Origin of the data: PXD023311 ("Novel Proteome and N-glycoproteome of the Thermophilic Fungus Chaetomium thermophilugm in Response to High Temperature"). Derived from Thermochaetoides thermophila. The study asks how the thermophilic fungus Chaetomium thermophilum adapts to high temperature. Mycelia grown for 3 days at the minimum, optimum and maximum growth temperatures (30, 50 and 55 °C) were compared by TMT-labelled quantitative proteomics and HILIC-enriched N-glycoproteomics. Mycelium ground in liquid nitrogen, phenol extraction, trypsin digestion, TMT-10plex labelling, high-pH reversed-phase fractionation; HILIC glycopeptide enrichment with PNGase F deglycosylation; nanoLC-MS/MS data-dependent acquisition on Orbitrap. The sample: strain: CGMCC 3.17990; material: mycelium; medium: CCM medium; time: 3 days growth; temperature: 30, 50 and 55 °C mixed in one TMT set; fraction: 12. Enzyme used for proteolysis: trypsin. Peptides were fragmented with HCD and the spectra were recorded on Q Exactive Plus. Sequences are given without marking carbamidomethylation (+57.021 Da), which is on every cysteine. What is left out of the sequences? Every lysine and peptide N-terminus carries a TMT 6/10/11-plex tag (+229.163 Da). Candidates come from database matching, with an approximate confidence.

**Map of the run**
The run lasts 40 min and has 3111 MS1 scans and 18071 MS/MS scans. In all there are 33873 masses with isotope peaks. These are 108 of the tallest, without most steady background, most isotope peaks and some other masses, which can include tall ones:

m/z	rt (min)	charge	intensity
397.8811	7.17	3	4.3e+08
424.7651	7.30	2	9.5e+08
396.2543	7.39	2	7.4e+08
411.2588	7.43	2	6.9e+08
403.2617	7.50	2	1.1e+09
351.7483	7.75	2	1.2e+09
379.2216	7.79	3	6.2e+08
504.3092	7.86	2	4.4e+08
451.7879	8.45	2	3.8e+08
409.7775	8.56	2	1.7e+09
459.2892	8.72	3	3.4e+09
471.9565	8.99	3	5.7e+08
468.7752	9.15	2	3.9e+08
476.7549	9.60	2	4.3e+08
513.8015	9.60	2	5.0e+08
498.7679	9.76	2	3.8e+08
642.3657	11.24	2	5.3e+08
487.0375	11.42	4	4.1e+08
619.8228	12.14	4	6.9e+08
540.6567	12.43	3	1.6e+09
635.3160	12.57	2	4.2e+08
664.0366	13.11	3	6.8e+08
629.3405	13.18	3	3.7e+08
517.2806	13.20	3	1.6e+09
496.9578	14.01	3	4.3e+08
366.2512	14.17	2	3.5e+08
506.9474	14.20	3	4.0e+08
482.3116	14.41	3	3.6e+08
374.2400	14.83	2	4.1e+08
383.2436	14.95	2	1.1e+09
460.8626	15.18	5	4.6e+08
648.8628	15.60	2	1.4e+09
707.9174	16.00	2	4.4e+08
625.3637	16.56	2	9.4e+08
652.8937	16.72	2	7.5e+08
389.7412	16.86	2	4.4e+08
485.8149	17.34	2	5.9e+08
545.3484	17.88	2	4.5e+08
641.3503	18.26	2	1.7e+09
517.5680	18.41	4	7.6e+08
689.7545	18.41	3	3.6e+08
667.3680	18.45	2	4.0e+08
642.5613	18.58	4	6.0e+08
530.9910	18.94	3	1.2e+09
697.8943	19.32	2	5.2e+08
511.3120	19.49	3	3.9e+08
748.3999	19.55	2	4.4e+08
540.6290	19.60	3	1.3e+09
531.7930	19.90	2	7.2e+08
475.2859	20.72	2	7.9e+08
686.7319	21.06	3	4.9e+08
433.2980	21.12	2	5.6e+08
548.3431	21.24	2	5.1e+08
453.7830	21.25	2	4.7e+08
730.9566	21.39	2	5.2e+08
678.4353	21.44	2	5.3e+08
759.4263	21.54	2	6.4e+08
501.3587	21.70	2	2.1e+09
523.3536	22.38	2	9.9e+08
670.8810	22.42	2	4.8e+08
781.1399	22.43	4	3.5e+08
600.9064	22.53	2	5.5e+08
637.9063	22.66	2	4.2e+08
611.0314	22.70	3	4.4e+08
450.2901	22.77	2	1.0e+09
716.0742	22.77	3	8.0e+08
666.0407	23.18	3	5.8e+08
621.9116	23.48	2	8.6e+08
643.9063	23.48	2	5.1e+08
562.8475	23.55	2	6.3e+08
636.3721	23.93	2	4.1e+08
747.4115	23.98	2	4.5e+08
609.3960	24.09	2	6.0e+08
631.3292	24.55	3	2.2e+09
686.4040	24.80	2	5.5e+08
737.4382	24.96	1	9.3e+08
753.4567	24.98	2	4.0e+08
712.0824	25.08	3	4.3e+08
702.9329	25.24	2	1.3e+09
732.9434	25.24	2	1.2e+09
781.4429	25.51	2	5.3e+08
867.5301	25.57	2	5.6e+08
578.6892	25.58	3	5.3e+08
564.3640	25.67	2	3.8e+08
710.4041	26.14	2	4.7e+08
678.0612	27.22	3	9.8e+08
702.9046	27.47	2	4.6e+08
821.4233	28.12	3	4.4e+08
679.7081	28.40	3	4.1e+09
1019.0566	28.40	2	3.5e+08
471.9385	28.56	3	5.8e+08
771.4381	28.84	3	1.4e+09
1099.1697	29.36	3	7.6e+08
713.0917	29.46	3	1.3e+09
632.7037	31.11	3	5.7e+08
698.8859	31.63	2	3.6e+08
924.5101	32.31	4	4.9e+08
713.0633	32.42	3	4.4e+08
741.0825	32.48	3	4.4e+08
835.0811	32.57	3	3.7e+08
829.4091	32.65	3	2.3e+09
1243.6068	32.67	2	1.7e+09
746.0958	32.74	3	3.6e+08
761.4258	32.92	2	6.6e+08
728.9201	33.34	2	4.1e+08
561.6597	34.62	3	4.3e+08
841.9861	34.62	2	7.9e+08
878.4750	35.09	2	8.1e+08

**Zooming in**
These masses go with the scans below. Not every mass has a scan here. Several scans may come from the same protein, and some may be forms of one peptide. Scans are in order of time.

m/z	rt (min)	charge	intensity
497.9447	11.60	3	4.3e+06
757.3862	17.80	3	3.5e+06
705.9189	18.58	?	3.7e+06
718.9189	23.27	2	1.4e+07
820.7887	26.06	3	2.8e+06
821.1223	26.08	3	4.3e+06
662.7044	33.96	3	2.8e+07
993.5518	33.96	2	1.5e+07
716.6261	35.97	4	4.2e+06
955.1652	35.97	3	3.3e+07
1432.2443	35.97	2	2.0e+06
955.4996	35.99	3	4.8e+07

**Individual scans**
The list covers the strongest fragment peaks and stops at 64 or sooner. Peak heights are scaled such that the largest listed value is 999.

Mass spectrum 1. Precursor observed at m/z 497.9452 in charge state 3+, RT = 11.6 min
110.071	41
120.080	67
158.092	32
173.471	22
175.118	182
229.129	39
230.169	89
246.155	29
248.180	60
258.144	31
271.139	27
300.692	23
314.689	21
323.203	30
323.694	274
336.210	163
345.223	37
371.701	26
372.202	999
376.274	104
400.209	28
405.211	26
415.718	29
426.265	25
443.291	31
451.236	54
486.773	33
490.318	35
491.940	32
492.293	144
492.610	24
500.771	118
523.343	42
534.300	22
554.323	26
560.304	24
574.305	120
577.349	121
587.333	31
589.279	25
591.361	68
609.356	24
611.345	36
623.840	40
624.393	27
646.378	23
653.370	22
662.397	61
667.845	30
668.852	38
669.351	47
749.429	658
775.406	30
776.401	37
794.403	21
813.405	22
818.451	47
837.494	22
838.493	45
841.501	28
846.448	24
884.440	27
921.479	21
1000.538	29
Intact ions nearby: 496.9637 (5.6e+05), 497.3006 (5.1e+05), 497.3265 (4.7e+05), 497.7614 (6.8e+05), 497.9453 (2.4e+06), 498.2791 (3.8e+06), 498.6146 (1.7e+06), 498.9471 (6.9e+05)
Suggested sequence: RGQGN(+0.98)SAVFVAR, probability 99%
Protein: Coatomer subunit alpha (CTHT_0049000, G0SB59, Chaetomium thermophilum)
Ion assignments:
- y1, 175.118
- y2, 246.155
- y3, 345.223
- y4, 492.293
- y5, 591.361
- y6, 662.397
- y7, 749.429
- y9, 921.479
- b2, 443.291
- b4²⁺, 314.689
- b5²⁺, 372.202
- b6²⁺, 415.718
- b7²⁺, 451.236
- b8, 1000.538
- b8²⁺, 500.771
- b9²⁺, 574.305
- b10²⁺, 623.840
- y1-NH3, 158.092
- y2-NH3, 229.129
- y8-H2O, 846.448
- b2-NH3, 426.265
- b3-NH3, 554.323
- b4-NH3, 611.345
- b6-NH3, 813.405
- b7-NH3, 884.440
- precursor-H2O³⁺, 491.940
- internal-SAV, 258.144
- internal-SAVF, 405.211
- imm. F, 120.080
- intact tag, 230.169

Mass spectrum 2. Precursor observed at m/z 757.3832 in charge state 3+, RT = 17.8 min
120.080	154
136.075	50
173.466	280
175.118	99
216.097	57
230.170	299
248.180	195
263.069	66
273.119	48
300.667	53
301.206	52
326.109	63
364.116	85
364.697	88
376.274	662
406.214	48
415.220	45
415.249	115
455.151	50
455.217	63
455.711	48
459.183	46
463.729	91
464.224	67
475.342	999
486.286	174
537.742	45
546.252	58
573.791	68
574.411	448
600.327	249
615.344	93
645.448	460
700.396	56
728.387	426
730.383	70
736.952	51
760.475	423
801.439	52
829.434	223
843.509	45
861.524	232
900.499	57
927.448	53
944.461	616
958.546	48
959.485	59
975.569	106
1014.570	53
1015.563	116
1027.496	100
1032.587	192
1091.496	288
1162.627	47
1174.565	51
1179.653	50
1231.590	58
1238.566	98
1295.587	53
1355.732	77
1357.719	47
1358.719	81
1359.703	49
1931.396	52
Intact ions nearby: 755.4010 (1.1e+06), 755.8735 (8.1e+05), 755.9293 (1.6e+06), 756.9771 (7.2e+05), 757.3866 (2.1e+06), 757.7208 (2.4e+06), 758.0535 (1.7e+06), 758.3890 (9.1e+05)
Suggested sequence: ANANQTDM(+15.99)FGNTDAVVK, probability 99%
Protein: Coatomer subunit alpha (CTHT_0049000, G0SB59, Chaetomium thermophilum)
Ion assignments:
- y1, 376.274
- y2, 475.342
- y3, 574.411
- y4, 645.448
- y5, 760.475
- y6, 861.524
- y7, 975.569
- y8, 1032.587
- y9, 1179.653
- b1, 301.206
- b2, 415.249
- b3, 486.286
- b4, 600.327
- b5, 728.387
- b6, 829.434
- b7, 944.461
- b8, 1091.496
- b9, 1238.566
- b10, 1295.587
- y6-H2O, 843.509
- y7-NH3, 958.546
- y8-H2O, 1014.570
- y8-NH3, 1015.563
- y9-NH3, 1162.627
- b8-CH4SO, 1027.496
- b9-CH4SO, 1174.565
- b10-CH4SO, 1231.590
- a5, 700.396
- a6, 801.439
- internal-NT, 216.097
- internal-DM(+15.99), 263.069
- internal-GNT, 273.119
- internal-TDM(+15.99), 364.116
- internal-NQTD, 459.183
- imm. F, 120.080
- intact tag, 230.170

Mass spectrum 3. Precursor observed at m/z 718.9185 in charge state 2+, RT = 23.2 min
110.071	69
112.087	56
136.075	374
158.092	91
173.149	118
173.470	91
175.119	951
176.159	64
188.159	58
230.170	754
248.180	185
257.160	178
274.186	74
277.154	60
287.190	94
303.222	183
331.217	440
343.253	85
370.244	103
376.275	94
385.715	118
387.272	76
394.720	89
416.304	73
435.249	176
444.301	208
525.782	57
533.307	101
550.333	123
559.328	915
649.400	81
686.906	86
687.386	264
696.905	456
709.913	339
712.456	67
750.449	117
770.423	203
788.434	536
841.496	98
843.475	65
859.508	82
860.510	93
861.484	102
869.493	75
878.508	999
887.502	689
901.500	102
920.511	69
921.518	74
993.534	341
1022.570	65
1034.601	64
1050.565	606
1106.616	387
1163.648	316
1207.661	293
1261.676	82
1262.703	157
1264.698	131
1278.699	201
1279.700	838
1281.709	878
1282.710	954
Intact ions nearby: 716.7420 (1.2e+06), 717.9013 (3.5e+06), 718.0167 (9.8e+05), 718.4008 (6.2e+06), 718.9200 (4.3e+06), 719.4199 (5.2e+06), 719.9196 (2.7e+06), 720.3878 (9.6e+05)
Suggested sequence: TLDQTVYLVR, probability 99%
Protein: Coatomer subunit alpha (CTHT_0049000, G0SB59, Chaetomium thermophilum)
Ion assignments:
- y1, 175.119
- y2, 274.186
- y3, 387.272
- y4, 550.333
- y5, 649.400
- y6, 750.449
- y7, 878.508
- y8, 993.534
- y9, 1106.616
- b1, 331.217
- b2, 444.301
- b3, 559.328
- b4, 687.386
- b5, 788.434
- b6, 887.502
- b7, 1050.565
- b8, 1163.648
- y1-NH3, 158.092
- y2-NH3, 257.160
- y3-NH3, 370.244
- y4-NH3, 533.307
- y7-NH3, 861.484
- b5-H2O, 770.423
- b6-H2O, 869.493
- a1, 303.222
- a2, 416.304
- a6, 859.508
- a7, 1022.570
- precursor-H2O²⁺, 709.913
- internal-YL, 277.154
- imm. R-NH3, 112.087
- imm. Y, 136.075
- intact tag, 230.170

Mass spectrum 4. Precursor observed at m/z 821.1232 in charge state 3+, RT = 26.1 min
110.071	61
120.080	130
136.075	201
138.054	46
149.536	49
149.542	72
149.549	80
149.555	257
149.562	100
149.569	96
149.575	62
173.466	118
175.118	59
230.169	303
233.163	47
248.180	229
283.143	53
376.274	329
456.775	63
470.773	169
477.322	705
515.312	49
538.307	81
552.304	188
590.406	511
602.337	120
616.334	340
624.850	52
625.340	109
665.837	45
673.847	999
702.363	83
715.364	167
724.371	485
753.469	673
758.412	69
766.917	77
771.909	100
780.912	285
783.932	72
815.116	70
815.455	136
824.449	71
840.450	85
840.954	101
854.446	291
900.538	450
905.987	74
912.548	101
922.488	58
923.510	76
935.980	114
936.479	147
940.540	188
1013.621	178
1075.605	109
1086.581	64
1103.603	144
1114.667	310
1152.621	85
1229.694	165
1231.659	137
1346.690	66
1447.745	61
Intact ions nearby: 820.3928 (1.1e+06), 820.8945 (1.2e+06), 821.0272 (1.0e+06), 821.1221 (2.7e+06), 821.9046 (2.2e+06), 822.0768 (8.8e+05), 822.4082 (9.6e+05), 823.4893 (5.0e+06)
Suggested sequence: ERPASAVYQN(+0.98)TLFYITK at M+1, probability 90%
Protein: Coatomer subunit alpha (CTHT_0049000, G0SB59, Chaetomium thermophilum)
Ion assignments:
- y1, 376.274
- y2, 477.322
- y3, 590.406
- y4, 753.469
- y5, 900.538
- y6, 1013.621
- y7, 1114.667
- y8, 1229.694
- b2, 515.312
- b7, 940.540
- b7²⁺, 470.773
- b8, 1103.603
- b8²⁺, 552.304
- b9, 1231.659
- b9²⁺, 616.334
- b10, 1346.690
- b10²⁺, 673.847
- b11, 1447.745
- b11²⁺, 724.371
- b12²⁺, 780.912
- b13²⁺, 854.446
- b14²⁺, 935.980
- b6-NH3, 824.449
- b7-NH3, 923.510
- b8-NH3, 1086.581
- b11-H2O²⁺, 715.364
- b12-H2O²⁺, 771.909
- a7, 912.548
- a8, 1075.605
- precursor-NH3³⁺, 815.116
- imm. F, 120.080
- imm. Y, 136.075
- intact tag, 230.169
- precursor-NH3³⁺ iso1, 815.455
- b14²⁺ iso1, 936.479

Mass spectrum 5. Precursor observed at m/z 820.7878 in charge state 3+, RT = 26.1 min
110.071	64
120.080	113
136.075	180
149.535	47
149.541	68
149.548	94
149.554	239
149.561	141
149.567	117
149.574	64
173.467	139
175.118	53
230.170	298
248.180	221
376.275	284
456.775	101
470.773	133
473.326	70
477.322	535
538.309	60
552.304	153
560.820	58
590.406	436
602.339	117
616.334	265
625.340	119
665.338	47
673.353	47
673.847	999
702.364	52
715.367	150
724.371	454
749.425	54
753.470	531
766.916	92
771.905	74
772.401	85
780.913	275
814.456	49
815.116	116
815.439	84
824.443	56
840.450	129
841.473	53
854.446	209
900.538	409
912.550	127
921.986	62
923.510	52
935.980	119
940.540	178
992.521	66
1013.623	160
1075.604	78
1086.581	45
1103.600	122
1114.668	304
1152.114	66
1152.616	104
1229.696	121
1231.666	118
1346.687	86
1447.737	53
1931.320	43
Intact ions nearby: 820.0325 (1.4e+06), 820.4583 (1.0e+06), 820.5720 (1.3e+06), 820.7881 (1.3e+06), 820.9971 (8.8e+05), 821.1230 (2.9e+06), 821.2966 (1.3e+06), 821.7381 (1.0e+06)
Suggested sequence: ERPASAVYQN(+0.98)TLFYITK, probability 95%
Protein: Coatomer subunit alpha (CTHT_0049000, G0SB59, Chaetomium thermophilum)
Ion assignments:
- y1, 376.275
- y2, 477.322
- y3, 590.406
- y4, 753.470
- y5, 900.538
- y6, 1013.623
- y7, 1114.668
- y8, 1229.696
- b6, 841.473
- b7, 940.540
- b7²⁺, 470.773
- b8, 1103.600
- b8²⁺, 552.304
- b9, 1231.666
- b9²⁺, 616.334
- b10, 1346.687
- b10²⁺, 673.847
- b11, 1447.737
- b11²⁺, 724.371
- b12²⁺, 780.913
- b13²⁺, 854.446
- b14²⁺, 935.980
- b15²⁺, 992.521
- b6-NH3, 824.443
- b7-NH3, 923.510
- b8-NH3, 1086.581
- b10-NH3²⁺, 665.338
- b11-H2O²⁺, 715.367
- b12-H2O²⁺, 771.905
- b12-NH3²⁺, 772.401
- a7, 912.550
- a8, 1075.604
- precursor-NH3³⁺, 815.116
- imm. F, 120.080
- imm. Y, 136.075
- intact tag, 230.170

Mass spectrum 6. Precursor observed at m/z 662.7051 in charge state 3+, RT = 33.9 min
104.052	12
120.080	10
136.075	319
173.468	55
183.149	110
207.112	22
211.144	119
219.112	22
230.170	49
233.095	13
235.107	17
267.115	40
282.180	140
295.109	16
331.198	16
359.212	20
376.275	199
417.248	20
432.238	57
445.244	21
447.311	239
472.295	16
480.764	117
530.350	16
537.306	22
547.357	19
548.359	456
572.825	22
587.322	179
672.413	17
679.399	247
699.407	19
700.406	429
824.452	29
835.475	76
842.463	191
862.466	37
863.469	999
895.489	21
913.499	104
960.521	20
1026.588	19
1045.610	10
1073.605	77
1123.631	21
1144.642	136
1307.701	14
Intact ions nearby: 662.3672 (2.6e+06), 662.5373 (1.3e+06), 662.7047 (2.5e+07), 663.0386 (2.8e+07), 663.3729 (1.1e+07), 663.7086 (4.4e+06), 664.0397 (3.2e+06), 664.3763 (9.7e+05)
Suggested sequence: EIDLYPLAYMTAK, probability 99%
Protein: Coatomer subunit alpha (CTHT_0049000, G0SB59, Chaetomium thermophilum)
Ion assignments:
- y1, 376.275
- y2, 447.311
- y3, 548.359
- y4, 679.399
- y5, 842.463
- y6, 913.499
- y7, 1026.588
- y8, 1123.631
- b1, 359.212
- b2, 472.295
- b3, 587.322
- b4, 700.406
- b5, 863.469
- b6, 960.521
- b7, 1073.605
- b8, 1144.642
- b9, 1307.701
- y3-H2O, 530.350
- y4-H2O²⁺, 331.198
- y5-H2O, 824.452
- y6-H2O, 895.489
- a4, 672.413
- a5, 835.475
- a7, 1045.610
- internal-PL-CO, 183.149
- internal-AY-CO, 207.112
- internal-PL, 211.144
- internal-MT, 233.095
- internal-AY, 235.107
- internal-YM-CO, 267.115
- internal-PLA, 282.180
- internal-YM, 295.109
- internal-YPLA, 445.244
- imm. M, 104.052
- imm. Y, 136.075
- intact tag, 230.170

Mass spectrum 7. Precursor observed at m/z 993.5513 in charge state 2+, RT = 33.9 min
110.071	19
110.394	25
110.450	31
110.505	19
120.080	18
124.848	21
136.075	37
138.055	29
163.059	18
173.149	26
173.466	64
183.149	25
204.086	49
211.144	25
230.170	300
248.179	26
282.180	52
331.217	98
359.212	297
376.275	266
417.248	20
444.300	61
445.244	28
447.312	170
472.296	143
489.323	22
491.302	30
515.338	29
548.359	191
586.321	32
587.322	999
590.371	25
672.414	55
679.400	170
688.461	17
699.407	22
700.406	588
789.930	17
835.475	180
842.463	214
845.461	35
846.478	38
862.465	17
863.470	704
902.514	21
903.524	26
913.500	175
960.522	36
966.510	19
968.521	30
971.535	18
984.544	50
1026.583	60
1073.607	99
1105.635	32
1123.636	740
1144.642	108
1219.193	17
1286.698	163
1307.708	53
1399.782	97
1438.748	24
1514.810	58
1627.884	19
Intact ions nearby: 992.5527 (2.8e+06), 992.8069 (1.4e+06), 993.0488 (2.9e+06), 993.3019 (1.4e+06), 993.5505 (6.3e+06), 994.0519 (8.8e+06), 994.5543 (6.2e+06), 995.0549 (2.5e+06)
The same neutral mass as scan 6, in a different charge state and at about the same time. The peaks in common include scan 6's y1, y2, y3, y4, y5, y6, y7 and y8.
Suggested sequence: EIDLYPLAYMTAK, probability 99%
Protein: Coatomer subunit alpha (CTHT_0049000, G0SB59, Chaetomium thermophilum)
Ion assignments:
- y1, 376.275
- y2, 447.312
- y3, 548.359
- y4, 679.400
- y5, 842.463
- y6, 913.500
- y7, 1026.583
- y8, 1123.636
- y9, 1286.698
- y10, 1399.782
- y11, 1514.810
- y12, 1627.884
- b1, 359.212
- b2, 472.296
- b3, 587.322
- b4, 700.406
- b5, 863.470
- b6, 960.522
- b7, 1073.607
- b8, 1144.642
- b9, 1307.708
- b10, 1438.748
- y8-H2O, 1105.635
- b5-H2O, 845.461
- a1, 331.217
- a2, 444.300
- a4, 672.414
- a5, 835.475
- precursor-H2O²⁺, 984.544
- internal-PL-CO, 183.149
- internal-PL, 211.144
- internal-PLA, 282.180
- internal-YPLA, 445.244
- imm. Y, 136.075
- intact tag, 230.170

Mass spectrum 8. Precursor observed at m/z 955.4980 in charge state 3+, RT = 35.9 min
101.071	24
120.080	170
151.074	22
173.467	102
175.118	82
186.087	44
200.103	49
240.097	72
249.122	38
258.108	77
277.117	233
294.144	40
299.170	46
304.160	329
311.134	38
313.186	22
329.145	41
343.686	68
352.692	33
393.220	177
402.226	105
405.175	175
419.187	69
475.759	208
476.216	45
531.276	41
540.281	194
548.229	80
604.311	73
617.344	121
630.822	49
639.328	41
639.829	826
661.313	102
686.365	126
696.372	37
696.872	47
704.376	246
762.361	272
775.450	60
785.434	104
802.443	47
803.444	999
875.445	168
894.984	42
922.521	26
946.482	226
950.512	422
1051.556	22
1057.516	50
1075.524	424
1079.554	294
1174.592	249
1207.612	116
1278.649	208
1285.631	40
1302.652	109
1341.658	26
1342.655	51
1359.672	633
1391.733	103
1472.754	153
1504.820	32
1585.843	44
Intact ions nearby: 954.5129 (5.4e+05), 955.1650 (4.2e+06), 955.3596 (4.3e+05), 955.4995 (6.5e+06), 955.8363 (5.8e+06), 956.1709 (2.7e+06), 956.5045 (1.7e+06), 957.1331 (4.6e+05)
Suggested sequence: ATSQSVFEQALLGQVEALTLEDER at M+1, probability 99%
Protein: Coatomer subunit alpha (CTHT_0049000, G0SB59, Chaetomium thermophilum)
Ion assignments:
- y1, 175.118
- y2, 304.160
- y3, 419.187
- y4, 548.229
- y5, 661.313
- y6, 762.361
- y7, 875.445
- y8, 946.482
- y9, 1075.524
- y10, 1174.592
- y11, 1302.652
- y12, 1359.672
- y13, 1472.754
- y14, 1585.843
- b4, 617.344
- b5, 704.376
- b6, 803.444
- b7, 950.512
- b8, 1079.554
- b9, 1207.612
- b10, 1278.649
- b11, 1391.733
- b12, 1504.820
- y9-H2O, 1057.516
- y11-NH3, 1285.631
- y12-H2O, 1341.658
- y12-NH3, 1342.655
- b5-H2O, 686.365
- b6-H2O, 785.434
- a6, 775.450
- a7, 922.521
- a8, 1051.556
- internal-GQ, 186.087
- internal-QA, 200.103
- internal-EQ-H2O, 240.097
- internal-FE-CO, 249.122
- internal-EQ, 258.108
- internal-FE, 277.117
- internal-LGQ, 299.170
- internal-EQA-H2O, 311.134
- internal-QAL, 313.186
- internal-EQA, 329.145
- internal-FEQ, 405.175
- internal-FEQA, 476.216
- imm. Q, 101.071
- imm. F, 120.080

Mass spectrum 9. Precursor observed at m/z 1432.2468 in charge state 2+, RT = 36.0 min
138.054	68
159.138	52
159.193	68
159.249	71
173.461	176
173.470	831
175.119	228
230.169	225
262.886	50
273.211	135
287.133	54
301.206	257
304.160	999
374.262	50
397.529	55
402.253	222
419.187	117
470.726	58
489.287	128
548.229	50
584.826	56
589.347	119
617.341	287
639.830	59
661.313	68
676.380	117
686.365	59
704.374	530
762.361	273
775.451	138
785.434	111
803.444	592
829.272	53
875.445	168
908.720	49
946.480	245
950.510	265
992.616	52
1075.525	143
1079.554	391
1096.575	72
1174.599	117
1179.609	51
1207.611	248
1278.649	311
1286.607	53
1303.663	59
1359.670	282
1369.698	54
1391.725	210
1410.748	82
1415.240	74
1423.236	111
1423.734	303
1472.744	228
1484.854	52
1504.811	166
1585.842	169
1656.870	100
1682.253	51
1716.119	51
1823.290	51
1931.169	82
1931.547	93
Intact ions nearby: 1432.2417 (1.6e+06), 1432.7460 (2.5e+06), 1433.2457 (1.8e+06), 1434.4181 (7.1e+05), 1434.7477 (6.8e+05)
Suggested sequence: ATSQSVFEQALLGQVEALTLEDER, probability 99%
Protein: Coatomer subunit alpha (CTHT_0049000, G0SB59, Chaetomium thermophilum)
Ion assignments:
- y1, 175.119
- y2, 304.160
- y3, 419.187
- y4, 548.229
- y5, 661.313
- y6, 762.361
- y7, 875.445
- y8, 946.480
- y9, 1075.525
- y10, 1174.599
- y12, 1359.670
- y13, 1472.744
- y14, 1585.842
- y15, 1656.870
- b1, 301.206
- b2, 402.253
- b3, 489.287
- b4, 617.341
- b5, 704.374
- b6, 803.444
- b7, 950.510
- b8, 1079.554
- b9, 1207.611
- b10, 1278.649
- b11, 1391.725
- b12, 1504.811
- y2-NH3, 287.133
- b5-H2O, 686.365
- b6-H2O, 785.434
- a1, 273.211
- a2, 374.262
- a4, 589.347
- a5, 676.380
- a6, 775.451
- a9, 1179.609
- precursor-H2O²⁺, 1423.236
- precursor-NH3²⁺, 1423.734
- intact tag, 230.169

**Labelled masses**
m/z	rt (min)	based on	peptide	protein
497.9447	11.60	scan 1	RGQGN(+0.98)SAVFVAR	Coatomer subunit alpha (G0SB59)
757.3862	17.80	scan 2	ANANQTDM(+15.99)FGNTDAVVK	Coatomer subunit alpha (G0SB59)
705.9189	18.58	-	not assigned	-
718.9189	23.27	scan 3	TLDQTVYLVR	Coatomer subunit alpha (G0SB59)
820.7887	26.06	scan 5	ERPASAVYQN(+0.98)TLFYITK	Coatomer subunit alpha (G0SB59)
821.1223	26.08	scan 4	ERPASAVYQN(+0.98)TLFYITK at M+1	Coatomer subunit alpha (G0SB59)
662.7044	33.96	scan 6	EIDLYPLAYMTAK	Coatomer subunit alpha (G0SB59)
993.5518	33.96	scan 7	EIDLYPLAYMTAK	Coatomer subunit alpha (G0SB59)
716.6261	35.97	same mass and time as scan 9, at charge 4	ATSQSVFEQALLGQVEALTLEDER	Coatomer subunit alpha (G0SB59)
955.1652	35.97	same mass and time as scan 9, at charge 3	ATSQSVFEQALLGQVEALTLEDER	Coatomer subunit alpha (G0SB59)
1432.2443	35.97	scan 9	ATSQSVFEQALLGQVEALTLEDER	Coatomer subunit alpha (G0SB59)
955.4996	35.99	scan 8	ATSQSVFEQALLGQVEALTLEDER at M+1	Coatomer subunit alpha (G0SB59)

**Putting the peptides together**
- Scans 1, 2, 3, 4, 5, 6, 7, 8 and 9: 6 peptides of Coatomer subunit alpha (CTHT_0049000, G0SB59, Chaetomium thermophilum). These scans cover residues 187-203, 327-343, 417-428, 570-579, 758-770 and 819-842 of its 1212 residues.